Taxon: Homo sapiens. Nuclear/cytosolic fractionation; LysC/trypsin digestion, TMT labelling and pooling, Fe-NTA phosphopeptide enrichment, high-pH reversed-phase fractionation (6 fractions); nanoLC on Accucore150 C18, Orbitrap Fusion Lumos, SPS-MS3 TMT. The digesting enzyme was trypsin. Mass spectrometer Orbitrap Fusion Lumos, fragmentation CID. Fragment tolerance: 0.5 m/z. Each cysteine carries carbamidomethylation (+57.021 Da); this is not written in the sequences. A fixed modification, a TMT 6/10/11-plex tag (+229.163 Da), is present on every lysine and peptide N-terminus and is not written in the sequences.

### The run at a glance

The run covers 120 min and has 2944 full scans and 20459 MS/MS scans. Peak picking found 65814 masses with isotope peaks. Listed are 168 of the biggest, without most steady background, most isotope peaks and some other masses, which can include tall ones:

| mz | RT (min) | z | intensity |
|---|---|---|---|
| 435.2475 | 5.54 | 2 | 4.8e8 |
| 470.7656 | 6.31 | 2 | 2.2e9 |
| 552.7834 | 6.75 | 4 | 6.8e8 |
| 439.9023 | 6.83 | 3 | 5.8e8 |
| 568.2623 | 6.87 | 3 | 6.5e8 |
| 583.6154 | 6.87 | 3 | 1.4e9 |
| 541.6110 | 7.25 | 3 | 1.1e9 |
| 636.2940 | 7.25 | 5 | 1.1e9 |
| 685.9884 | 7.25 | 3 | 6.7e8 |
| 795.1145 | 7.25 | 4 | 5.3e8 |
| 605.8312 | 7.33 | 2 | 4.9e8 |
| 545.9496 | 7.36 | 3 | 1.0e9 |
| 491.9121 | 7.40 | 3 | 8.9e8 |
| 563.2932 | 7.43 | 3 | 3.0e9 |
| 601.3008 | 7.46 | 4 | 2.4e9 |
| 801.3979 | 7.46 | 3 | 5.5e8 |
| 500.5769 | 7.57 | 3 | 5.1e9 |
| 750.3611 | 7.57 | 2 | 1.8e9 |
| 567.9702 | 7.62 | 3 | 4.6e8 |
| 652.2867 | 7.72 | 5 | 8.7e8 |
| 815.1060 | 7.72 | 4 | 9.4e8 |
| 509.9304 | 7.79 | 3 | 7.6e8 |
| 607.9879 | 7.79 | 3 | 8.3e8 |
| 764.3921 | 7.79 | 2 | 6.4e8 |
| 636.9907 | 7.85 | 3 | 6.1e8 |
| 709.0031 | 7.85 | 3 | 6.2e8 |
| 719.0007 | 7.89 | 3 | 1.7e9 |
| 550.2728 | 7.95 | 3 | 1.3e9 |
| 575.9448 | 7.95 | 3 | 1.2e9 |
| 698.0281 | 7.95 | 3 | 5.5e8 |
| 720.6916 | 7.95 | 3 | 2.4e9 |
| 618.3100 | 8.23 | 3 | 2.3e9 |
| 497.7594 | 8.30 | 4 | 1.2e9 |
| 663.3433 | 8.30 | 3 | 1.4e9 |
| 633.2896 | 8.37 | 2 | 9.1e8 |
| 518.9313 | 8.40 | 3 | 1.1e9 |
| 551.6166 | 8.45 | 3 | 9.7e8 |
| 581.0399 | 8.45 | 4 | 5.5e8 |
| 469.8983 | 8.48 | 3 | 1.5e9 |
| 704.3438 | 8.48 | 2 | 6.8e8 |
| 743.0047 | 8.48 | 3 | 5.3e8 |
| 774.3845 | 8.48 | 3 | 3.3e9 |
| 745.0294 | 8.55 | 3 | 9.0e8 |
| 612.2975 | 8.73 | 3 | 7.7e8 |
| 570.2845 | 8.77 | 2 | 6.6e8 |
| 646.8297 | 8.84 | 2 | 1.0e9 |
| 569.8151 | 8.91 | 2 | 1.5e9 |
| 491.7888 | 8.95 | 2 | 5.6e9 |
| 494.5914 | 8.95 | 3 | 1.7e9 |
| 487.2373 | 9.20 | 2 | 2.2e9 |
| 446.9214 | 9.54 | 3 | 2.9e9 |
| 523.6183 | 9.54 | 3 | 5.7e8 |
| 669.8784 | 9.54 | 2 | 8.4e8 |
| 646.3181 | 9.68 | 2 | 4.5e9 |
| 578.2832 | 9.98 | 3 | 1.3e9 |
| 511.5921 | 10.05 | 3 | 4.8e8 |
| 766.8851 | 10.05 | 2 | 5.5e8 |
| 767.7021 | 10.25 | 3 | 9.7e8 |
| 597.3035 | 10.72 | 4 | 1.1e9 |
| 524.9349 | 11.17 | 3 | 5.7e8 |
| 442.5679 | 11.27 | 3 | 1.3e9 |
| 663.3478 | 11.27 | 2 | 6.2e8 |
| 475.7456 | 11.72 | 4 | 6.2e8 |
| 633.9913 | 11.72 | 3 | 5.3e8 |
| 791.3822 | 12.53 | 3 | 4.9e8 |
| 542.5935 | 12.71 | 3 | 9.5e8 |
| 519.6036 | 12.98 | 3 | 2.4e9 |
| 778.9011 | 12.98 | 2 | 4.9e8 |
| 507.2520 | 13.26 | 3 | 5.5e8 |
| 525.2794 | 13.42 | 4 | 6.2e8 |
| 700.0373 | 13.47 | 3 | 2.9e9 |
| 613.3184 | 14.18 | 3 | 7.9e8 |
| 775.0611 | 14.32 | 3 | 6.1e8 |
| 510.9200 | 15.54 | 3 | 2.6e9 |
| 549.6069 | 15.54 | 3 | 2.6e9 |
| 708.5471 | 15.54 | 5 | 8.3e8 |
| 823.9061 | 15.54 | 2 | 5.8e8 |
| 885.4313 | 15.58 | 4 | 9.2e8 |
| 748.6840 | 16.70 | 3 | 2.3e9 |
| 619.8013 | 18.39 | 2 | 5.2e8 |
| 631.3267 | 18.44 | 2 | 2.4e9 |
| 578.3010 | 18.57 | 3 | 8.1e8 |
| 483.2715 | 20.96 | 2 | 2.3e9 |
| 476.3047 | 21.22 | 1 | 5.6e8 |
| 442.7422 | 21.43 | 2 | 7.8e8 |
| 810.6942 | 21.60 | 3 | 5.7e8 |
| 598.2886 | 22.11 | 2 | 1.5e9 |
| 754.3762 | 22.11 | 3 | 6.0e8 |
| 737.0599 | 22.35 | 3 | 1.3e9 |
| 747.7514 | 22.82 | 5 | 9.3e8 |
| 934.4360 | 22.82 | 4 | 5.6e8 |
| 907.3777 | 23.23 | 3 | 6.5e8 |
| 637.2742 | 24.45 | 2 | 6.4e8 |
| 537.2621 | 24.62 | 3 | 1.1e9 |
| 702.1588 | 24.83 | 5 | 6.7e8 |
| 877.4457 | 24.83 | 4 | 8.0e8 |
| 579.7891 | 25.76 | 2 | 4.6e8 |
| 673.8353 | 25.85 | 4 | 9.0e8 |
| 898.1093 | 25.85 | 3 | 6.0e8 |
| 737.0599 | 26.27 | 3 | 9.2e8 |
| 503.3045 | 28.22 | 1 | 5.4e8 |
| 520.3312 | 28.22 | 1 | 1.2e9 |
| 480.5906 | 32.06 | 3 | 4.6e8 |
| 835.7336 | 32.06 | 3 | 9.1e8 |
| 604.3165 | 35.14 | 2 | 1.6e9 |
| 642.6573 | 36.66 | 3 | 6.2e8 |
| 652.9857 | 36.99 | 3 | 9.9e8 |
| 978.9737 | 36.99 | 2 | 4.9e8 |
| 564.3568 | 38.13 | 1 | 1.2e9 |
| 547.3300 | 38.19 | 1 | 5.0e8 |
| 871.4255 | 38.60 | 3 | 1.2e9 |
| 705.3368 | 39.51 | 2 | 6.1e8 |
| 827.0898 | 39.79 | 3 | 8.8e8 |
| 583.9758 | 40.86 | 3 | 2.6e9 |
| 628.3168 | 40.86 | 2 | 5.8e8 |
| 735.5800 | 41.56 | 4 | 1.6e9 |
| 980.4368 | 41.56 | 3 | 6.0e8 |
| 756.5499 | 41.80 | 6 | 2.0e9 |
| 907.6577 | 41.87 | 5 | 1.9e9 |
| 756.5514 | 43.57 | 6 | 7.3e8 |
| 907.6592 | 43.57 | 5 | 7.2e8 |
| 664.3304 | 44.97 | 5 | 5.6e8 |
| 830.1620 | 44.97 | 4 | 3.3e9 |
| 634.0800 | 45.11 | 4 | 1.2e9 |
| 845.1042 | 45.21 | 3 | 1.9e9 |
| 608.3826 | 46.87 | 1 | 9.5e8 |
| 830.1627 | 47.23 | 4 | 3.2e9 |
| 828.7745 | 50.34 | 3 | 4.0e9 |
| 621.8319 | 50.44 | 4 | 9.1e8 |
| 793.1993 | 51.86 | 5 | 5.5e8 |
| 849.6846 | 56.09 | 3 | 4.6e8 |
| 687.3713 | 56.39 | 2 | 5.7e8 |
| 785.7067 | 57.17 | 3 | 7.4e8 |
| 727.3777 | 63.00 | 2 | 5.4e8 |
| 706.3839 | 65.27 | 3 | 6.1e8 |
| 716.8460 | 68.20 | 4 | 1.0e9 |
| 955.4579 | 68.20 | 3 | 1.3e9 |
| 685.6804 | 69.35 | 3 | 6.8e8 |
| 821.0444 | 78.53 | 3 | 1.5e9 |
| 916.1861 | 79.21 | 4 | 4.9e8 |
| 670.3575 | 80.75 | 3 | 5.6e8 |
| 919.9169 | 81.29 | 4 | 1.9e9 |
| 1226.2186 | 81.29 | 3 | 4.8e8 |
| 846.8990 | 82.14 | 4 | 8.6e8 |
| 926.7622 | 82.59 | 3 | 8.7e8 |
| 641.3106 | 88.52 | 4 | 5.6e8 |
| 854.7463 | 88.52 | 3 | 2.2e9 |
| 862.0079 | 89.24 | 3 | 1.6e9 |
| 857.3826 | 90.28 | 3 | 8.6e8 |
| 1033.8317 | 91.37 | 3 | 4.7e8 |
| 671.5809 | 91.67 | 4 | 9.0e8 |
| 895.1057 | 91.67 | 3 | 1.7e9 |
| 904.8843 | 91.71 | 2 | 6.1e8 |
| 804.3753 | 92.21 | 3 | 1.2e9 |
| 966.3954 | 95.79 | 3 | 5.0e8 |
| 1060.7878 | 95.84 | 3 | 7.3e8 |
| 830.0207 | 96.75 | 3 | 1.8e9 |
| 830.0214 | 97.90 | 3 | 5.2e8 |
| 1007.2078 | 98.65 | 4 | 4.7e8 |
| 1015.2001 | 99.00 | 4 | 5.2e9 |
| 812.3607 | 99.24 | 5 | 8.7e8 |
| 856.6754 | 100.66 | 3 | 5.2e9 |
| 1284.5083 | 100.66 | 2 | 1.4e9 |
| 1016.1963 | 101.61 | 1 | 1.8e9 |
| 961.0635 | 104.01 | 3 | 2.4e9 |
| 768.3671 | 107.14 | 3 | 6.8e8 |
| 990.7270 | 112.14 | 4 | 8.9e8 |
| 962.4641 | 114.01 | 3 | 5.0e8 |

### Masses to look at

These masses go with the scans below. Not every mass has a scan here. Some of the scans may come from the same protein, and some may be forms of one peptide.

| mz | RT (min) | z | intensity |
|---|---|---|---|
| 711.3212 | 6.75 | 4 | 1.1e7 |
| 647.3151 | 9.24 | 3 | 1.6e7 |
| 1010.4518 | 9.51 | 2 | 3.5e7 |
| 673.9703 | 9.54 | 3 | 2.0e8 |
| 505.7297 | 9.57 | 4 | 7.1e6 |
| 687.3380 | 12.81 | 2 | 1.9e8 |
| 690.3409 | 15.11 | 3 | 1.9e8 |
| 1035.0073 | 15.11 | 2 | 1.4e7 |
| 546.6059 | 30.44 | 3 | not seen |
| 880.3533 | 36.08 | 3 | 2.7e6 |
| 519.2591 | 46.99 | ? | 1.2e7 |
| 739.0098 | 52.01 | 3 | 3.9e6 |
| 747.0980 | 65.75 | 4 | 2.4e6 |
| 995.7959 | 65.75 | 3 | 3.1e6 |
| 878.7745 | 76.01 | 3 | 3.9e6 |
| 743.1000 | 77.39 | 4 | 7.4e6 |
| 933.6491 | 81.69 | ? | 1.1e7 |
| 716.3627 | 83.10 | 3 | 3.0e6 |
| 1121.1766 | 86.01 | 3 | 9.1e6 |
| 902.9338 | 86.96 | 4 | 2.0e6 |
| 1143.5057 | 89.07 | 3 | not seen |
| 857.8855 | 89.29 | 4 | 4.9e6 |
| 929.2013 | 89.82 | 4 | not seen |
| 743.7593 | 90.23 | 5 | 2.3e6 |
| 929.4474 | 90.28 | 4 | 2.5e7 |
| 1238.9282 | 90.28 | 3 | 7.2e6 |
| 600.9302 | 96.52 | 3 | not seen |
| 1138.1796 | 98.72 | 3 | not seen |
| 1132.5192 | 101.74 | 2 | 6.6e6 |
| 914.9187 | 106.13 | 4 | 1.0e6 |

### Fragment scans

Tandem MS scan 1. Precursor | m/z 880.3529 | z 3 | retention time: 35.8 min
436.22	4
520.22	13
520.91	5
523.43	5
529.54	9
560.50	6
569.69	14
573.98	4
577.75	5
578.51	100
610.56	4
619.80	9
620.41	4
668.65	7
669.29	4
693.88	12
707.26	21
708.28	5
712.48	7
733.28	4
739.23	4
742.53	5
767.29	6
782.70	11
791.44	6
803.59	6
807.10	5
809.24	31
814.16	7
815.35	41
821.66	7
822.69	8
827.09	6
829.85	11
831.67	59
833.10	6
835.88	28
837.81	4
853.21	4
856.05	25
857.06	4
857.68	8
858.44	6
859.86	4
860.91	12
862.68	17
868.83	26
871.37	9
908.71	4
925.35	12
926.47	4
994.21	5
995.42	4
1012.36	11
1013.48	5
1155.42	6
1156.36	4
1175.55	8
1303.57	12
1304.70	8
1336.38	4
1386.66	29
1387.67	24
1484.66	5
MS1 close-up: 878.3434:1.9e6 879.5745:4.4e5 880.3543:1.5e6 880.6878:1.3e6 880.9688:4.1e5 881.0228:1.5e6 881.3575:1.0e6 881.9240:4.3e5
Marked peaks: 436.22 y4 | 707.26 y7 +PSS | 1155.42 y11 | 578.51 y11^2 | 1336.38 y12 +T(+79.97) | 668.65 y12^2 | 814.16 y14^2 +YQ | 857.68 y15^2 +S | 739.23 b5 | 925.35 b6 +W | 1012.36 b7 +S | 1175.55 b8 +Y | 1303.57 b9 +Q | 1484.66 b10 +T(+79.97) | 619.80 y12-98^2 | 809.24 y15-98^2 | 1386.66 b10-98 | 693.88 b10-98^2 | 529.54 y10^2 or y11-98^2 | 569.69 y11-17^2 or y11-18^2 | 782.70 b11-18^2 or b11-17^2 | 708.28 y7 iso1 | 926.47 b6 iso1 | 1013.48 b7 iso1 | 1156.36 y11 iso1 | 1304.70 b9 iso1 | 1387.67 b10-98 iso1
Sequences that fit:
1. GSDYSWSYQT(+79.97)PPSS(+79.97)PSSSSSR (0.85)
2. GSDYSWSYQT(+79.97)PPS(+79.97)SPSSSSSR (0.05)
The doubt is over which residue is modified.
Source protein: Protein MTSS 2 (MTSS2, Q765P7)

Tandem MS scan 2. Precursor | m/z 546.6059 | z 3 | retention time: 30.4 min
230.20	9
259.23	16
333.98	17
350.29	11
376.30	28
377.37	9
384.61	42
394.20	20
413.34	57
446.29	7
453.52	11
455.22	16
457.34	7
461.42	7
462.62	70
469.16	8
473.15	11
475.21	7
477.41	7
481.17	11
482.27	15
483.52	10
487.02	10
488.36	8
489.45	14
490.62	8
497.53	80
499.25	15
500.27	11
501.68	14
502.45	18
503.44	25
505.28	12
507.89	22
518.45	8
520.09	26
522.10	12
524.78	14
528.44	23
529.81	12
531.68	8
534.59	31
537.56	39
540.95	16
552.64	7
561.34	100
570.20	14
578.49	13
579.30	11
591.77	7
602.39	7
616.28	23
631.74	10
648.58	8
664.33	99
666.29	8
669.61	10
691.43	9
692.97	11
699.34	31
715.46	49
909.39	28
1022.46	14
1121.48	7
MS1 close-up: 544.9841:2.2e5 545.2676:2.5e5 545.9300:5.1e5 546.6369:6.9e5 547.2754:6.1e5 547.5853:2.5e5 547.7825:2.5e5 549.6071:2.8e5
Marked peaks: 259.23 y5^2 | 616.28 y6 +V | 487.02 y9^2 +ENL | 669.61 y12^2 +T(+79.97)PS | 482.27 b2 +AT(+79.97) | 666.29 b4 +PS | 909.39 b6 +EN | 455.22 b6^2 | 1022.46 b7 +L | 1121.48 b8 +V | 499.25 y5-18 | 413.34 y8-18^2 | 481.17 b3-98 | 446.29 b6-18^2 | 462.62 b7-98^2 | 540.95 precursor-18^3
Sequences that fit:
1. AT(+79.97)PSENLVPSSAR (0.98)
Source protein: Cleavage and polyadenylation specificity factor subunit 7 (CPSF7, Q8N684)

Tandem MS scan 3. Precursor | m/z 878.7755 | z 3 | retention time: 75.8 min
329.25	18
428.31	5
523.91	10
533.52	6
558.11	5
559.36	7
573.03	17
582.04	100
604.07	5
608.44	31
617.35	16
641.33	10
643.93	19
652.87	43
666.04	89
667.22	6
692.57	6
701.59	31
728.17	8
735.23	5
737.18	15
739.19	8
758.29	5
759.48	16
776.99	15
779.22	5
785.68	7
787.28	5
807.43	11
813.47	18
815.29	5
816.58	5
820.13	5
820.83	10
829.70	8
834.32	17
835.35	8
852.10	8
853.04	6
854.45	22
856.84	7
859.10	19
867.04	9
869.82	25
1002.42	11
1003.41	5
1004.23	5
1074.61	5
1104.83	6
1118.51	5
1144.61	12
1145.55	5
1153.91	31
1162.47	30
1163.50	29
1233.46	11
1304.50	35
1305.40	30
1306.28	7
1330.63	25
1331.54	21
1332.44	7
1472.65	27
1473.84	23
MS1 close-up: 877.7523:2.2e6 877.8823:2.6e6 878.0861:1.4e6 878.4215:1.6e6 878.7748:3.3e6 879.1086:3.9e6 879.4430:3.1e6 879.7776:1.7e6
Marked peaks: 329.25 y3 +PGR | 428.31 y4 +V | 758.29 y7 +SQD | 1330.63 y13 | 666.04 y13^2 | 787.28 y16^2 +TAA | 558.11 b4 | 739.19 b5 +T(+79.97) | 1233.46 b11 | 1304.50 b12 +A | 652.87 b12^2 | 834.32 b16^2 | 1153.91 b22^2 | 854.45 y8-17 | 641.33 b5-98 | 643.93 b12-18^2 | 582.04 y11^2 or b10^2 | 617.35 y12^2 or b11^2 | 701.59 y14^2 or b13^2 | 737.18 y15^2 or b14^2 | 1144.61 b22-18^2 or y11-18 | 1162.47 b10 or y11 | 1472.65 b14 or y15 | 1305.40 b12 iso1 | 1331.54 y13 iso1
Sequences that fit:
1. GDGVT(+79.97)PPAGTAAPAPPPLSQDVPGR (0.98)
Source protein: Histone-lysine N-methyltransferase EHMT2 (EHMT2, Q96KQ7)

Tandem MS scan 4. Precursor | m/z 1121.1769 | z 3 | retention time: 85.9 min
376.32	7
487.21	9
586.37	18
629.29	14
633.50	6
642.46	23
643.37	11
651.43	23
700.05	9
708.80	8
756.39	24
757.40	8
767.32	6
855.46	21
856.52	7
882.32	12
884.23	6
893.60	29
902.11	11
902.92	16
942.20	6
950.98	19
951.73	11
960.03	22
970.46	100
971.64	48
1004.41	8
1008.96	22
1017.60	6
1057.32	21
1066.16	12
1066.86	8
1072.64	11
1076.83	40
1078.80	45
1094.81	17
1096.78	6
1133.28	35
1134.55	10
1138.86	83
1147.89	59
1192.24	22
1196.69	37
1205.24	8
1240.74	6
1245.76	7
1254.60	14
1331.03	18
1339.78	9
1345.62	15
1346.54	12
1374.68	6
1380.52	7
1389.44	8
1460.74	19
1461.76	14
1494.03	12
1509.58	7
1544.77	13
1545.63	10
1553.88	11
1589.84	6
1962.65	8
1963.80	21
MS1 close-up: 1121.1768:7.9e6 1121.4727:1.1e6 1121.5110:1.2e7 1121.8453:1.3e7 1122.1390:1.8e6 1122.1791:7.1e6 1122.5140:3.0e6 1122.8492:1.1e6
Marked peaks: 376.32 y1 +K | 629.29 y3 +PR | 951.73 y13^2 | 1008.96 y14^2 +D | 1066.86 y15^2 +D | 1196.69 y17^2 +YP | 487.21 b3 +GSL | 586.37 b4 +V | 756.39 b6 +GL | 855.46 b7 +V | 970.46 b8 +D | 1345.62 b11 +YPD | 1460.74 b12 +D | 1589.84 b13 +E | 1494.03 b24^2 | 651.43 y9-98^2 | 708.80 y10-98^2 | 942.20 y13-18^2 | 960.03 y14-98^2 | 1017.60 y15-98^2 | 1057.32 y15-18^2 | 1147.89 y17-98^2 | 1205.24 y18-98^2 | 1339.78 y21-98^2 | 757.40 b6 iso1 | 856.52 b7 iso1 | 971.64 b8 iso1 | 1346.54 b11 iso1 | 1461.76 b12 iso1
Sequences that fit:
1. GSLVGLVDYPDDEEEDEEEESS(+79.97)PRK (0.80)
2. GSLVGLVDYPDDEEEDEEEES(+79.97)SPRK (0.15)
The doubt is over which residue is modified.
Source protein: Serine/threonine-protein phosphatase 4 regulatory subunit 3B (PPP4R3B, Q5MIZ7)

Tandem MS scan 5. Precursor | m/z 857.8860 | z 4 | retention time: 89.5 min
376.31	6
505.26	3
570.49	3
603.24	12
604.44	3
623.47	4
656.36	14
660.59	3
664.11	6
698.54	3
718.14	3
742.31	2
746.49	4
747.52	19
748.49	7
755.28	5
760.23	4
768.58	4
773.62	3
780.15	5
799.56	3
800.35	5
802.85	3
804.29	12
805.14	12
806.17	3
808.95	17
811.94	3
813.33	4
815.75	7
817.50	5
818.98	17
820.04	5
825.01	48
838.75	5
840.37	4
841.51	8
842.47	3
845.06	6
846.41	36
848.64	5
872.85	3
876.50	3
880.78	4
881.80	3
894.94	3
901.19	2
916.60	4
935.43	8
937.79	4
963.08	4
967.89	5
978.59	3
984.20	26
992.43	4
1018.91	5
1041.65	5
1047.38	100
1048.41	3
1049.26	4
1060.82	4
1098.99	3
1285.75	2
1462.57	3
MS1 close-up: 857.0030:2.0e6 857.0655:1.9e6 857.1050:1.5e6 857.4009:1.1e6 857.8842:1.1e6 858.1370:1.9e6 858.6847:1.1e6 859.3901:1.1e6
Marked peaks: 376.31 y1 +K | 804.29 y11^2 | 935.43 y13^2 +YV | 984.20 y14^2 +P | 656.36 y14^3 | 1041.65 y15^2 +D | 825.01 y18^3 +EM(+15.99)N | 603.24 b3 +MLE | 747.52 b5 +SG | 1462.57 b11 | 805.14 y12-98^2 | 818.98 y18-18^3 | 748.49 b5 iso1
Sequences that fit:
1. MLESGLPEM(+15.99)NDPYVLS(+79.97)PEDDDDHQK (0.55)
2. M(+15.99)LESGLPEMNDPYVLS(+79.97)PEDDDDHQK (0.40)
The doubt is over which residue is modified.
Source protein: Zinc finger protein 384 (ZNF384, Q8TF68)

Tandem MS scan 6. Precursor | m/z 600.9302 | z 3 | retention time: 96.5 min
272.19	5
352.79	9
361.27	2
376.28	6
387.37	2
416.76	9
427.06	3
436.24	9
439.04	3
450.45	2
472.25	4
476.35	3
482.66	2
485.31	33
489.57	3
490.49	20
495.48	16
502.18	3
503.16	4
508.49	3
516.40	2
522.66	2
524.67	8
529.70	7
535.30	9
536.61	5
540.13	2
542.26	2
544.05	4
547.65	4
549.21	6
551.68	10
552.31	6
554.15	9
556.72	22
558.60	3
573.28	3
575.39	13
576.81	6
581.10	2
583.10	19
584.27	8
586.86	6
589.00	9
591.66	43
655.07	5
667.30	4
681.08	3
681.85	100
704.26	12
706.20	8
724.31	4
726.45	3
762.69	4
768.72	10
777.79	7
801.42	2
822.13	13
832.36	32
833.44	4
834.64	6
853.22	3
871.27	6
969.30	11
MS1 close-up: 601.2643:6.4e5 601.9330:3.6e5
Marked peaks: 272.19 y2 +PR | 439.04 y3 +S(+79.97) | 554.15 y4 +D | 822.13 y6 +S(+79.97)T | 969.30 y7 +F | 485.31 y7^2 | 549.21 y8^2 +Q | 704.26 b4 | 352.79 b4^2 | 832.36 b5 +Q | 490.49 b6^2 +F | 681.85 b9^2 +S(+79.97)TD | 871.27 y7-98 | 436.24 y7-98^2 | 556.72 y9-98^2 | 573.28 b3-18 | 524.67 b7-98^2 | 575.39 b8-98^2 | 833.44 b5 iso1
Sequences that fit:
1. VFDLQFS(+79.97)TDS(+79.97)PR (0.85)
2. VFDLQFST(+79.97)DS(+79.97)PR (0.10)
The doubt is over which residue is modified.
Source protein: Condensin complex subunit 2 (NCAPH, Q15003)

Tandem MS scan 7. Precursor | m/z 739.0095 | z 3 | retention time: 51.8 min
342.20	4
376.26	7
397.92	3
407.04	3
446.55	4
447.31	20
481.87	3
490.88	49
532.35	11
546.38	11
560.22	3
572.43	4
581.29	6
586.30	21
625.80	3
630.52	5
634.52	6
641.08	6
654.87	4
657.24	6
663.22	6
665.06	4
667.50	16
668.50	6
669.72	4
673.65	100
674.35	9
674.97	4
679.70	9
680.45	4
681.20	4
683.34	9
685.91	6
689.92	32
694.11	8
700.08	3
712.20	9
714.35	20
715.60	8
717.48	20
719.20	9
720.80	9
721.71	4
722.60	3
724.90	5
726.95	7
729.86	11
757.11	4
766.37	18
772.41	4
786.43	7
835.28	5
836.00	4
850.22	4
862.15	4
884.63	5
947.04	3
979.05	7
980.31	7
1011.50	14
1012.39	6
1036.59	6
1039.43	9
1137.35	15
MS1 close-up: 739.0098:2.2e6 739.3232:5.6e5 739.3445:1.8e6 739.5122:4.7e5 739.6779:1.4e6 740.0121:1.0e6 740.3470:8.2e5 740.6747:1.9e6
Marked peaks: 376.26 y1 +K | 447.31 y2 +A | 546.38 y3 +V | 490.88 y7^2 | 581.29 y8^2 +T(+79.97) | 674.35 y9^2 +W | 766.37 y11^2 +PS | 532.35 y8-98^2 | 586.30 b4-98 | 1137.35 b8-98 | 786.43 b12-98^2 | 683.34 y4 or b5-98
Sequences that fit:
1. SAES(+79.97)PSWT(+79.97)PAEHVAK (0.80)
2. S(+79.97)AESPSWT(+79.97)PAEHVAK (0.10)
The doubt is over which residue is modified.
Source protein: Origin recognition complex subunit 1 (ORC1, Q13415)

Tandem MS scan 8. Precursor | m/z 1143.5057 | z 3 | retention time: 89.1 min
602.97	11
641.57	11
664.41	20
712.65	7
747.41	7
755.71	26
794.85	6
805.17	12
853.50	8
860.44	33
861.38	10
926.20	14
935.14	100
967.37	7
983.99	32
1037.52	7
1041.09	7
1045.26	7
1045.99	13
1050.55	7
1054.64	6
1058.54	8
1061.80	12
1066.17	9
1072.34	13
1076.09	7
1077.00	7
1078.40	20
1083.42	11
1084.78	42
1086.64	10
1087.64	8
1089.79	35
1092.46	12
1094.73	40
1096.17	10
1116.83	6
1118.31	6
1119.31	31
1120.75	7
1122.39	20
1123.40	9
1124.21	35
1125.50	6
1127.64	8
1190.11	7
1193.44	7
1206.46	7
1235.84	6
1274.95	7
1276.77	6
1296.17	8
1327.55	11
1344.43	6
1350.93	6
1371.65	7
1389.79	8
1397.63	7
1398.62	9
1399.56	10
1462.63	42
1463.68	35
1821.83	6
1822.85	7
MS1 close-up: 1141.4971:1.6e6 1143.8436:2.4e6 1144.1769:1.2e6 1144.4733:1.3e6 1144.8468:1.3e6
Marked peaks: 641.57 y3 +HQK | 1327.55 y9 | 664.41 y9^2 | 983.99 y14^2 | 747.41 b5 | 860.44 b6 +L | 1086.64 b8 +PE | 1462.63 b11 +M(+15.99)ND | 1821.83 b14 +PYV | 1083.42 y7-18 | 805.17 y12-98^2 | 1058.54 a8 | 935.14 y14-98^2 or y13^2 | 861.38 b6 iso1 | 1087.64 b8 iso1 | 1463.68 b11 iso1 | 1822.85 b14 iso1
Sequences that fit:
1. MLESGLPEM(+15.99)NDPYVLS(+79.97)PEDDDDHQK (0.90)
Source protein: Zinc finger protein 384 (ZNF384, Q8TF68)

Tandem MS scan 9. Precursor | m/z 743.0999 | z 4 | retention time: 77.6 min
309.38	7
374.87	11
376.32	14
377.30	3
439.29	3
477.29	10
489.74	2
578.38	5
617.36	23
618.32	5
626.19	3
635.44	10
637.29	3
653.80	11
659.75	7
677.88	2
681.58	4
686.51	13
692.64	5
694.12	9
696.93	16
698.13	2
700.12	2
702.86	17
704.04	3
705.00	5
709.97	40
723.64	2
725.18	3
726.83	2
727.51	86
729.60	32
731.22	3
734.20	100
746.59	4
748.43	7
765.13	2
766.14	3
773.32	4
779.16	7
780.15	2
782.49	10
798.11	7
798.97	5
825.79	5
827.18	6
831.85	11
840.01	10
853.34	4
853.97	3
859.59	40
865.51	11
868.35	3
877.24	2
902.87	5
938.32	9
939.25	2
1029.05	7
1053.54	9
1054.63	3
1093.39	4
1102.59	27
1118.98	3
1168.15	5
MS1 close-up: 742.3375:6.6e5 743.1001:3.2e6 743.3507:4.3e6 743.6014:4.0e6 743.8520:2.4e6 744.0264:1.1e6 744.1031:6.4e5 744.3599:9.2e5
Marked peaks: 376.32 y1 +K | 477.29 y2 +T | 578.38 y3 +T | 635.44 y4 +G | 709.97 y18^3 | 782.49 b13^2 | 840.01 b14^2 +D | 1102.59 b19^2 | 1168.15 b20^2 +M | 617.36 y4-18 | 748.43 y5-18 | 859.59 b15-18^2 | 902.87 b16-98^2 | 938.32 b17-98^2 | 1053.54 b19-98^2 | 1118.98 b20-98^2 | 377.30 y1 iso1 | 618.32 y4-18 iso1
Sequences that fit:
1. DAPSLEEVEGHVADGS(+79.97)ATEMGTTK (0.75)
2. DAPSLEEVEGHVADGSAT(+79.97)EMGTTK (0.20)
The doubt is over which residue is modified.
Source protein: Condensin complex subunit 2 (NCAPH, Q15003)

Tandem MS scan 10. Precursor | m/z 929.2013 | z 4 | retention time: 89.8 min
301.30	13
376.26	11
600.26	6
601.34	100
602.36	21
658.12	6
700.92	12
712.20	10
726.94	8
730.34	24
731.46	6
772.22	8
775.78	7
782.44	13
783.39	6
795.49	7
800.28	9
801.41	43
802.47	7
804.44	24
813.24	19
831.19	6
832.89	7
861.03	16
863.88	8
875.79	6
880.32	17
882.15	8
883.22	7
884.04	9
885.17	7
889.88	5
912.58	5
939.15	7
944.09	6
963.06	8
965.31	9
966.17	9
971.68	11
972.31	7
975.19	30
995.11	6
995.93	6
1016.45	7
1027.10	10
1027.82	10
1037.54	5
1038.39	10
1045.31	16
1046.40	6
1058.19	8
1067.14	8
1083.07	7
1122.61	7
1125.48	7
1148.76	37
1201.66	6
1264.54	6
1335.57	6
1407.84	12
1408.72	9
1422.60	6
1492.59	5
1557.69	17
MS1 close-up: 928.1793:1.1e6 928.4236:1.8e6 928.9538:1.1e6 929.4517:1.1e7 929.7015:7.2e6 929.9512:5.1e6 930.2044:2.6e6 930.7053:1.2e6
Marked peaks: 376.26 y1 +K | 601.34 y3 +PQ | 301.30 y3^2 | 730.34 y4 +E | 801.41 y5 +A | 700.92 y11^2 | 782.44 y12^2 +Y | 832.89 y13^2 +T | 772.22 b5 | 1125.48 b8 +GDT(+79.97) | 1422.60 b11 +PEA | 804.44 b13^2 +QG | 861.03 b14^2 +L | 975.19 b16^2 +DI | 1407.84 b24^2 | 1492.59 b26^2 +VA | 1557.69 b27^2 +E | 726.94 b12-98^2 | 966.17 b16-18^2 | 1016.45 b17-18^2 | 1027.10 b18-98^2 | 1067.14 b18-18^2 | 1148.76 b19-18^2 | 1201.66 b21-98^2 | 602.36 y3 iso1 | 731.46 y4 iso1 | 802.47 y5 iso1
Sequences that fit:
1. TAQQNGDT(+79.97)PEAQGLDITTYGESNLVAEPQK (0.85)
2. another sequence or form (0.15)
Source protein: Condensin complex subunit 2 (NCAPH, Q15003)

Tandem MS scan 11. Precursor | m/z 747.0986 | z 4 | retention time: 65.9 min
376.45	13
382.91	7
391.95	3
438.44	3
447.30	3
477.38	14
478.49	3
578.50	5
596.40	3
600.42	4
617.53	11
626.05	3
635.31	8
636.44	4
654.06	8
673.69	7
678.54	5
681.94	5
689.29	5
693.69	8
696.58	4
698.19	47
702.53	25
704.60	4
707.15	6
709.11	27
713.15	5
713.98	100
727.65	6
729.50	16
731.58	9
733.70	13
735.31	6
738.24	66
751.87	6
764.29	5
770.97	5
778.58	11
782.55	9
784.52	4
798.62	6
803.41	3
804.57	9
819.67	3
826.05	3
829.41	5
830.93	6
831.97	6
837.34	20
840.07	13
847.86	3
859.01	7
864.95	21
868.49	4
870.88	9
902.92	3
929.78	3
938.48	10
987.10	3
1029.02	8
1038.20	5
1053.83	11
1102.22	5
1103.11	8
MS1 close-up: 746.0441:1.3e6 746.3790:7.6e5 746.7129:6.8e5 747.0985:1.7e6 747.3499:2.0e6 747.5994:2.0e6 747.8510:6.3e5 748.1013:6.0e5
Marked peaks: 376.45 y1 +K | 477.38 y2 +T | 578.50 y3 +T | 635.31 y4 +G | 600.42 b4 | 840.07 b14^2 | 868.49 b15^2 +G | 1038.20 b18^2 +S(+79.97)AT | 617.53 y4-18 | 738.24 b12-18^2 | 902.92 b16-98^2 | 938.48 b17-98^2 | 1029.02 b18-18^2 | 1053.83 b19-98^2 | 782.55 y5 or b13^2 | 478.49 y2 iso1 | 636.44 y4 iso1
Sequences that fit:
1. DAPSLEEVEGHVADGS(+79.97)ATEM(+15.99)GTTK (0.90)
2. DAPSLEEVEGHVADGSAT(+79.97)EM(+15.99)GTTK (0.05)
The doubt is over which residue is modified.
Source protein: Condensin complex subunit 2 (NCAPH, Q15003)

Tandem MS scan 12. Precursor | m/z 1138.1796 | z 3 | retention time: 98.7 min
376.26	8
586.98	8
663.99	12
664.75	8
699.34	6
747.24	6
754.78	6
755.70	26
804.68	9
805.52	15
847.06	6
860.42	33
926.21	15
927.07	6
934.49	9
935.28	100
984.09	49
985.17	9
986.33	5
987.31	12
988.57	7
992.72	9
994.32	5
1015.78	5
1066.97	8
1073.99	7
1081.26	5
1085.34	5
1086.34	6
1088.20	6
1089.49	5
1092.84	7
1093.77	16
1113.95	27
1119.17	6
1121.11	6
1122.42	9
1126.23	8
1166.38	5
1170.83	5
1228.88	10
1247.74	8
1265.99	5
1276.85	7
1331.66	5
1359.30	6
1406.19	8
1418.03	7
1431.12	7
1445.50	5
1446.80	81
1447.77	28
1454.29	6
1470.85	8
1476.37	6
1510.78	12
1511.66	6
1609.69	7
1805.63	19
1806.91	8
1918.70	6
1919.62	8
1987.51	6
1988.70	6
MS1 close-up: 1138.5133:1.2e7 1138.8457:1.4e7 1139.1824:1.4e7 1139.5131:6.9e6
Against scan 8, the neutral mass is about 15.98 Da lighter. The peaks in common include scan 8's b5, b6, b8 and y14^2. Moved by the same mass: that scan's b11 to 1446.80, b14 to 1805.63.
Marked peaks: 376.26 y1 +K | 935.28 y13^2 | 984.09 y14^2 +P | 1228.88 y18^2 | 1276.85 y19^2 +P | 747.24 b5 | 860.42 b6 +L | 1086.34 b8 +PE | 1331.66 b10 +MN | 1446.80 b11 +D | 1805.63 b14 +PYV | 755.70 y11-98^2 | 992.72 y15-98^2 | 1089.49 y16-18^2 | 994.32 b16-98^2 | 1406.19 b23-98^2 | 804.68 y11^2 or y12-98^2 | 1447.77 b11 iso1
Sequences that fit:
1. MLESGLPEMNDPYVLS(+79.97)PEDDDDHQK (0.99)
Source protein: Zinc finger protein 384 (ZNF384, Q8TF68)

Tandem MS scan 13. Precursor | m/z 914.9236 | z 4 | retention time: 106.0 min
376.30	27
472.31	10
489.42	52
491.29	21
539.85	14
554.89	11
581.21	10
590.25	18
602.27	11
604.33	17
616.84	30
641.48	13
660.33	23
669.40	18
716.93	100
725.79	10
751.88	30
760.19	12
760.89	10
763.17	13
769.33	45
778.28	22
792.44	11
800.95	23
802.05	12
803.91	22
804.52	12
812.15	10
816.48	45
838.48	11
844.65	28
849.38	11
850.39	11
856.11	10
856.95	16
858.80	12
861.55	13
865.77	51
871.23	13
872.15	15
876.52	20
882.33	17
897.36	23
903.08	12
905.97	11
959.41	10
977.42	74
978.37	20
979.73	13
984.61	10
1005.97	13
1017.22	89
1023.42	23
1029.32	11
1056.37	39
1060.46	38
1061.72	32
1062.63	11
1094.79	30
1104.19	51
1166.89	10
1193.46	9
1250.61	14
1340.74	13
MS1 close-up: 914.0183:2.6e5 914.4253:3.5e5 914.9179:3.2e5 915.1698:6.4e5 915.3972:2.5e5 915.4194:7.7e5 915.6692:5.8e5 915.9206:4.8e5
Marked peaks: 376.30 y1 +K | 491.29 y2 +D | 604.33 y3 +L | 489.42 y6^2 +PEF | 554.89 y7^2 +M | 1060.46 y16^2 | 1104.19 y17^2 +S | 1250.61 b10 | 1166.89 b20^2 | 1340.74 b23^2 +SEM | 803.91 b14-98^2 | 977.42 y6 or y15^2
Sequences that fit:
1. DSMTVSEVTASISS(+79.97)PSEEDASEMPEFLDK (0.40)
2. DSMTVSEVTASISSPS(+79.97)EEDASEMPEFLDK (0.25)
3. DSMTVSEVTASISSPSEEDAS(+79.97)EMPEFLDK (0.10)
4. DSMTVSEVTASIS(+79.97)SPSEEDASEMPEFLDK (0.05)
5. another sequence or form (0.20)
The doubt is over which residue is modified.
Source protein: Lipopolysaccharide-responsive and beige-like anchor protein (LRBA, P50851)

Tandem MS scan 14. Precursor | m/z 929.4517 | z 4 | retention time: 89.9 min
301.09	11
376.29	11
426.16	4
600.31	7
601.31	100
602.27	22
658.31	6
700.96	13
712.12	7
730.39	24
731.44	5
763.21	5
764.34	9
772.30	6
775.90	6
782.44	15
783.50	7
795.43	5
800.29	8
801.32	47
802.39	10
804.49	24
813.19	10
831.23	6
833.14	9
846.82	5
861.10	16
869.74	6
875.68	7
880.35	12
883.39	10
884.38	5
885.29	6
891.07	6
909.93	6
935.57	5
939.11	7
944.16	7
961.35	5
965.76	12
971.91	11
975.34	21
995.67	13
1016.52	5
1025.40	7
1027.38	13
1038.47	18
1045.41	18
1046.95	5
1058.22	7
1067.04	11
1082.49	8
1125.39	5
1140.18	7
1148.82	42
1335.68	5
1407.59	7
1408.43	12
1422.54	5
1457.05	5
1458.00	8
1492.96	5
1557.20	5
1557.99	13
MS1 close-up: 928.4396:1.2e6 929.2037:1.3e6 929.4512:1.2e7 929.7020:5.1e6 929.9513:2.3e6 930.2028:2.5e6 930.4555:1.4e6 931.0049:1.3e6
Marked peaks: 376.29 y1 +K | 601.31 y3 +PQ | 301.09 y3^2 | 730.39 y4 +E | 801.32 y5 +A | 700.96 y11^2 | 782.44 y12^2 +Y | 833.14 y13^2 +T | 1082.49 y18^2 | 658.31 b4 | 772.30 b5 +N | 1125.39 b8 +GDT(+79.97) | 1422.54 b11 +PEA | 804.49 b13^2 +QG | 861.10 b14^2 +L | 975.34 b16^2 +DI | 1025.40 b17^2 +T | 1407.59 b24^2 | 1457.05 b25^2 +V | 1016.52 b17-18^2 | 1067.04 b18-18^2 | 1148.82 b19-18^2 | 1408.43 b25-98^2 | 883.39 y14^2 or y6-17 | 1027.38 b8-98 or b18-98^2 | 1045.41 y17-18^2 or y17-17^2 | 602.27 y3 iso1 | 731.44 y4 iso1 | 802.39 y5 iso1
Sequences that fit:
1. TAQQNGDT(+79.97)PEAQGLDITTYGESNLVAEPQK isolated at M+1 (0.90)
Source protein: Condensin complex subunit 2 (NCAPH, Q15003)

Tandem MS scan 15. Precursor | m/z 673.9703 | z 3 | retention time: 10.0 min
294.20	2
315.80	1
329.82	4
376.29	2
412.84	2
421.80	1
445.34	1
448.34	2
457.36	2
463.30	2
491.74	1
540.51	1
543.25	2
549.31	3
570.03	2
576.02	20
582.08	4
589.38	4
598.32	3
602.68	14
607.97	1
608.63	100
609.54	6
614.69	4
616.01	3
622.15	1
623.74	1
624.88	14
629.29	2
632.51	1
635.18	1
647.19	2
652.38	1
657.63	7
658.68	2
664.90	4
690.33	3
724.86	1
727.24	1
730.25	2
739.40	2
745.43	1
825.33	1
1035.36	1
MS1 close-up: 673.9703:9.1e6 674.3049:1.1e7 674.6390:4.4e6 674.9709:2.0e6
Marked peaks: 457.36 b5^2 | 598.32 b7^2 +S(+79.97)D | 448.34 b5-18^2 | 549.31 b7-98^2 | 589.38 b7-18^2 | 690.33 b9-98^2
Sequences that fit:
1. KAPSAS(+79.97)DS(+79.97)DS(+79.97)K (0.85)
2. KAPS(+79.97)ASDS(+79.97)DS(+79.97)K (0.05)
The doubt is over which residue is modified.
Source protein: Hepatoma-derived growth factor-related protein 2 (HDGFL2, Q7Z4V5)

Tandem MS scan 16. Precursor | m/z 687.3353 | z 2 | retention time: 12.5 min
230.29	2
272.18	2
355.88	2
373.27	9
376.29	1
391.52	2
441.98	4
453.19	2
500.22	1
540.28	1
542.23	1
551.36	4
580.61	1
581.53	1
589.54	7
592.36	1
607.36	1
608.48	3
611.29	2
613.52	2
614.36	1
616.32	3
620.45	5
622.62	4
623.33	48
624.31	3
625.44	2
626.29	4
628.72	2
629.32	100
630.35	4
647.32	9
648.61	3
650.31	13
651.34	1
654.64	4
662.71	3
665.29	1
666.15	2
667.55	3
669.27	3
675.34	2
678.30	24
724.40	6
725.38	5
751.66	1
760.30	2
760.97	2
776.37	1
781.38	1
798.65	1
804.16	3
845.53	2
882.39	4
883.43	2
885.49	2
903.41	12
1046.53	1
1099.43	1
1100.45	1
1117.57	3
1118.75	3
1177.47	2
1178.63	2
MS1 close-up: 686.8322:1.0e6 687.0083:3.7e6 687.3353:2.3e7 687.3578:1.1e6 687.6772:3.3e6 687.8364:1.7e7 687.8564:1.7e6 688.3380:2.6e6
Marked peaks: 373.27 y3 +PTR | 724.40 y6 +PSS(+79.97) | 551.36 b3 +GTY | 650.31 b4 +V | 626.29 y6-98 | 903.41 b7-98 | 622.62 a4 | 678.30 precursor-18^2 | 651.34 b4 iso1
Sequences that fit:
1. GTYVPSS(+79.97)PTR (0.85)
2. another sequence or form (0.15)
Source protein: WD repeat domain phosphoinositide-interacting protein 2 (WIPI2, Q9Y4P8)

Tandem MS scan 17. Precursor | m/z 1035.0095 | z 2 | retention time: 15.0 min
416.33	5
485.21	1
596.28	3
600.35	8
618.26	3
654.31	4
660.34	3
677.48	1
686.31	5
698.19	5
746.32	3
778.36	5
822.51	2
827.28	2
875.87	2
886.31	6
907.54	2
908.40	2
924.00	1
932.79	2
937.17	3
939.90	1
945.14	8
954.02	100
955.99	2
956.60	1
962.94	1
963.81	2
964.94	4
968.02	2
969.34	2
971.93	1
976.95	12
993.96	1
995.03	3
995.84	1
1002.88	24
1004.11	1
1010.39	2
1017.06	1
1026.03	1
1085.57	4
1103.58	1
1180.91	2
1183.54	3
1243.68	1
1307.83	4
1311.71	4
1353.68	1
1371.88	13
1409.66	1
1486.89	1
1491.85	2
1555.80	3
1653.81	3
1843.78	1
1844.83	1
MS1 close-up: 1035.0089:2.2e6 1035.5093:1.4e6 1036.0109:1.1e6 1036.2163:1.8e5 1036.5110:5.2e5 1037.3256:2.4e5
Marked peaks: 660.34 y6 | 886.31 y8 +PE | 1371.88 y11 +GAK | 686.31 y11^2 | 1653.81 y13 +S(+79.97)D | 827.28 y13^2 | 416.33 b2 +AD | 698.19 b4 +S(+79.97)D | 1183.54 b7 +GAK | 1409.66 b9 +PE | 1555.80 y13-98 | 778.36 y13-98^2 | 485.21 b3-98 | 600.35 b4-98 | 1085.57 b7-98 | 1311.71 b9-98
Sequences that fit:
1. ADS(+79.97)DGAKPEPVAM(+15.99)AR (0.90)
Source protein: Hepatoma-derived growth factor-related protein 2 (HDGFL2, Q7Z4V5)

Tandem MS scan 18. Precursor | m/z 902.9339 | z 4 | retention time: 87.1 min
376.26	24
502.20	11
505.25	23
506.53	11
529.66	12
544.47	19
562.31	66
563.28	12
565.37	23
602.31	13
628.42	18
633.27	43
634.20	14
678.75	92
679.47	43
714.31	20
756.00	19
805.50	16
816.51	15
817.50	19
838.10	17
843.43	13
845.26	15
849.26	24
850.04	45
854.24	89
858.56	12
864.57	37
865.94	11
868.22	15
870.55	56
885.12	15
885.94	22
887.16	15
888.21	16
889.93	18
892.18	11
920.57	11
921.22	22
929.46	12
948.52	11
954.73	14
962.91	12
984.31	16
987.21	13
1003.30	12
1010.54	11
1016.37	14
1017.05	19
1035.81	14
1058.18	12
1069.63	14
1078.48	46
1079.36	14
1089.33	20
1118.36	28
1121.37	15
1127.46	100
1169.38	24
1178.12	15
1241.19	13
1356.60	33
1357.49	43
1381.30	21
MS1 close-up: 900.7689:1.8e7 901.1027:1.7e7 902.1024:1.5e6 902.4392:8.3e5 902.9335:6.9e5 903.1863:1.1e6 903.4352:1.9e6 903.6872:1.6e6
Marked peaks: 376.26 y1 +K | 505.25 y2 +E | 562.31 y3 +G | 633.27 y4 +A | 849.26 y6 +SE | 920.57 y7 +A | 628.42 y10^2 +S(+79.97)PA | 1078.48 y18^2 | 1127.46 y19^2 +P | 602.31 b4 | 929.46 b7 +PTE | 1356.60 b11 | 678.75 b11^2 | 962.91 b16^2 | 679.47 y12-98^2 | 889.93 b15-18^2 | 563.28 y3 iso1 | 634.20 y4 iso1
Sequences that fit:
1. VEGSPTEEANLPTELQDNSLS(+79.97)PAASEAGEK (0.80)
2. VEGSPTEEANLPTELQDNS(+79.97)LSPAASEAGEK (0.05)
3. another sequence or form (0.15)
The doubt is over which residue is modified.
Source protein: Lipopolysaccharide-responsive and beige-like anchor protein (LRBA, P50851)

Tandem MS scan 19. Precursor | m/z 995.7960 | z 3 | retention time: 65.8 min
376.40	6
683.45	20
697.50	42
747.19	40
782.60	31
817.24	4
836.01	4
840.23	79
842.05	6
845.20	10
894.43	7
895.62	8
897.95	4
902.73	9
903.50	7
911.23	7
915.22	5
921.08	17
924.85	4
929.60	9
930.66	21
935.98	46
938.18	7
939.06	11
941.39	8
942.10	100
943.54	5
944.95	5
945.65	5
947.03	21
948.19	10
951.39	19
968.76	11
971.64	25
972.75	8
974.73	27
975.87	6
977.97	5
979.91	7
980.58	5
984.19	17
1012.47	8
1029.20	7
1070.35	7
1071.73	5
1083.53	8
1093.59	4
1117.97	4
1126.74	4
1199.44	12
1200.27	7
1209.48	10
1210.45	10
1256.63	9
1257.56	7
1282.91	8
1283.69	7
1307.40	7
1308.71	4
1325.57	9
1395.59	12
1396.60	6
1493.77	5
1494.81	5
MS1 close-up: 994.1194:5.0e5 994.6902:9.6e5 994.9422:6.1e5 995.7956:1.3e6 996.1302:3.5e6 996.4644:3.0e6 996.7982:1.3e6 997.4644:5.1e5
Marked peaks: 376.40 y1 +K | 1012.47 y7 | 1083.53 y8 +A | 1493.77 y12 | 971.64 b7 | 1199.44 b9 +VE | 697.50 b11^2 +GH | 840.23 b14^2 +VAD | 1209.48 y10-98 | 1395.59 y12-98 | 1494.81 y13-98 | 845.20 y15-98^2 | 1093.59 b19-18^2 | 747.19 b12^2 or y12^2 | 782.60 y5 or b13^2 | 1256.63 b10 or b23-98^2 | 972.75 b7 iso1 | 1200.27 b9 iso1 | 1396.60 y12-98 iso1
Sequences that fit:
1. DAPSLEEVEGHVADGS(+79.97)ATEM(+15.99)GTTK (0.95)
Source protein: Condensin complex subunit 2 (NCAPH, Q15003)

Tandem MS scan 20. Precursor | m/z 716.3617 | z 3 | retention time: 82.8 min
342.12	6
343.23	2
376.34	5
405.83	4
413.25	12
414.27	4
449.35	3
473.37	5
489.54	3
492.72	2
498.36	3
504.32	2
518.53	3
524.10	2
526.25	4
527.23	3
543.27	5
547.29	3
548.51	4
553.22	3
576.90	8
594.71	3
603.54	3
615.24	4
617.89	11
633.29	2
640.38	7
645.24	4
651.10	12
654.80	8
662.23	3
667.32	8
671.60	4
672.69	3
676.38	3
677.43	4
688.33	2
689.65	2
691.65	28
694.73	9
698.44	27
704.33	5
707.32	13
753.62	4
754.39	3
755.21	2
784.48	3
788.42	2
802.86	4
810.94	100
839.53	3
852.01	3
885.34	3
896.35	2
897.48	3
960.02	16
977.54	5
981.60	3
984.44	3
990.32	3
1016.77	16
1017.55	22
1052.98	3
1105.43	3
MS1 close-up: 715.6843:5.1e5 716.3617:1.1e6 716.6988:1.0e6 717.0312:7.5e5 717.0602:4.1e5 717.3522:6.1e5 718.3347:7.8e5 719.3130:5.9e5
Marked peaks: 376.34 y1 +K | 543.27 y2 +S(+79.97) | 977.54 y6 | 784.48 b6 | 897.48 b7 +L
Sequences that fit:
1. AASDPLLSSVS(+79.97)PAVS(+79.97)K (0.80)
2. AASDPLLSS(+79.97)VSPAVS(+79.97)K (0.05)
The doubt is over which residue is modified.
Source protein: Transcription factor E3 (TFE3, P19532)

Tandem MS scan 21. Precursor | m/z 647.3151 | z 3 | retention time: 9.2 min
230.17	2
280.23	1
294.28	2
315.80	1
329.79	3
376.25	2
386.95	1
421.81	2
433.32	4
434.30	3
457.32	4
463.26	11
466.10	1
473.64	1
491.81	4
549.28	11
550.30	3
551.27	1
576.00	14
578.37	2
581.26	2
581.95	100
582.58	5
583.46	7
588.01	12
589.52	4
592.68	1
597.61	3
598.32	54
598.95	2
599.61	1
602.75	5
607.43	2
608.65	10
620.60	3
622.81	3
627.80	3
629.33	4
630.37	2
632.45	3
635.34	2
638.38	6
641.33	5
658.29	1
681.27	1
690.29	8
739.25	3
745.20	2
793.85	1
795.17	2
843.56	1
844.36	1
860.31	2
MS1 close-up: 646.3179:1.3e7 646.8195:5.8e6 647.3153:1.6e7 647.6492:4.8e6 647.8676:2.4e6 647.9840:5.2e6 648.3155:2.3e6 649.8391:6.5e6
Marked peaks: 463.26 y2 +SK | 578.37 y3 +D | 860.31 y5 +DS(+79.97) | 329.79 b2^2 +KA | 457.32 b5^2 +PSA | 598.32 b7^2 +S(+79.97)D | 739.25 b9^2 +S(+79.97)D | 491.81 b6-98^2 | 549.28 b7-98^2 | 690.29 b9-98^2
Sequences that fit:
1. KAPSAS(+79.97)DS(+79.97)DSK (0.80)
2. KAPS(+79.97)ASDS(+79.97)DSK (0.15)
The doubt is over which residue is modified.
Source protein: Hepatoma-derived growth factor-related protein 2 (HDGFL2, Q7Z4V5)

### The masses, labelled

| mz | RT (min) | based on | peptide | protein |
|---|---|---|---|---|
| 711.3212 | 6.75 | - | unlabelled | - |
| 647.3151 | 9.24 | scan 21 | KAPSAS(+79.97)DS(+79.97)DSK (site uncertain) | HDGFL2 |
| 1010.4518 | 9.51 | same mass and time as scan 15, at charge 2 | KAPSAS(+79.97)DS(+79.97)DS(+79.97)K (site uncertain) | HDGFL2 |
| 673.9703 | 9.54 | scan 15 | KAPSAS(+79.97)DS(+79.97)DS(+79.97)K (site uncertain) | HDGFL2 |
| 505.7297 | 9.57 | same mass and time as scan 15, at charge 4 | KAPSAS(+79.97)DS(+79.97)DS(+79.97)K (site uncertain) | HDGFL2 |
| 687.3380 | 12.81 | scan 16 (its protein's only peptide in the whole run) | GTYVPSS(+79.97)PTR | WIPI2 (rests on one peptide) |
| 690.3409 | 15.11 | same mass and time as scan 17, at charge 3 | ADS(+79.97)DGAKPEPVAM(+15.99)AR | HDGFL2 |
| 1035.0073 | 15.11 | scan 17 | ADS(+79.97)DGAKPEPVAM(+15.99)AR | HDGFL2 |
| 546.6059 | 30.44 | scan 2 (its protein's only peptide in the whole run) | AT(+79.97)PSENLVPSSAR | CPSF7 (rests on one peptide) |
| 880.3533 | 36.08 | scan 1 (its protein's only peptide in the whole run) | GSDYSWSYQT(+79.97)PPSS(+79.97)PSSSSSR (site uncertain) | MTSS2 (rests on one peptide) |
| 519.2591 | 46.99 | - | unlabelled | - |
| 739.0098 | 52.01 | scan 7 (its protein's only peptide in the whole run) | SAES(+79.97)PSWT(+79.97)PAEHVAK (site uncertain) | ORC1 (rests on one peptide) |
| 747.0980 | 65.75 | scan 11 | DAPSLEEVEGHVADGS(+79.97)ATEM(+15.99)GTTK (site uncertain) | NCAPH |
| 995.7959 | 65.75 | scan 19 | DAPSLEEVEGHVADGS(+79.97)ATEM(+15.99)GTTK | NCAPH |
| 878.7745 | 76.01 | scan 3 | GDGVT(+79.97)PPAGTAAPAPPPLSQDVPGR | EHMT2 |
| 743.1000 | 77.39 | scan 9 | DAPSLEEVEGHVADGS(+79.97)ATEMGTTK (site uncertain) | NCAPH |
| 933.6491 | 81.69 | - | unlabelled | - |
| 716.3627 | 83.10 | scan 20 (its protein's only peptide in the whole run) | AASDPLLSSVS(+79.97)PAVS(+79.97)K (site uncertain) | TFE3 (rests on one peptide) |
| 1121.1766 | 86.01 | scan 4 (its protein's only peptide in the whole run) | GSLVGLVDYPDDEEEDEEEESS(+79.97)PRK (site uncertain) | PPP4R3B (rests on one peptide) |
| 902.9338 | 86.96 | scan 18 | VEGSPTEEANLPTELQDNSLS(+79.97)PAASEAGEK (site uncertain) | LRBA |
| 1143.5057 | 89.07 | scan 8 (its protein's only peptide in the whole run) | MLESGLPEM(+15.99)NDPYVLS(+79.97)PEDDDDHQK | ZNF384 (rests on one peptide) |
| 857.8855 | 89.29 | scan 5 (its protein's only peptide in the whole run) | MLESGLPEM(+15.99)NDPYVLS(+79.97)PEDDDDHQK (site uncertain) | ZNF384 (rests on one peptide) |
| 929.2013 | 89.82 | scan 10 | TAQQNGDT(+79.97)PEAQGLDITTYGESNLVAEPQK | NCAPH |
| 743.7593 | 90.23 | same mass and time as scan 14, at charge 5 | TAQQNGDT(+79.97)PEAQGLDITTYGESNLVAEPQK isolated at M+1 | NCAPH |
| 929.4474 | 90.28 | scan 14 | TAQQNGDT(+79.97)PEAQGLDITTYGESNLVAEPQK isolated at M+1 | NCAPH |
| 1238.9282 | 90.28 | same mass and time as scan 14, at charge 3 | TAQQNGDT(+79.97)PEAQGLDITTYGESNLVAEPQK isolated at M+1 | NCAPH |
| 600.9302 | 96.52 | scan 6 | VFDLQFS(+79.97)TDS(+79.97)PR (site uncertain) | NCAPH |
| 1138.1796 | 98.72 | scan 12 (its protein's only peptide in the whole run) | MLESGLPEMNDPYVLS(+79.97)PEDDDDHQK | ZNF384 (rests on one peptide) |
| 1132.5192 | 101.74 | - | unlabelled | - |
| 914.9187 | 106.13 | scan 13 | DSMTVSEVTASISS(+79.97)PSEEDASEMPEFLDK (site uncertain) | LRBA |

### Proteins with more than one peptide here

- Scans 6, 9, 10, 11, 14 and 19: 3 peptides of Condensin complex subunit 2 (NCAPH, Q15003). These scans cover residues 72-83, 186-209 and 598-627 of its 741 residues.
- Scans 13 and 18: 2 peptides of Lipopolysaccharide-responsive and beige-like anchor protein (LRBA, P50851). These scans cover residues 1071-1099 and 1115-1144 of its 2863 residues.
- Scans 15, 17 and 21: 2 peptides of Hepatoma-derived growth factor-related protein 2 (HDGFL2, Q7Z4V5). These scans cover residues 227-252 of its 671 residues.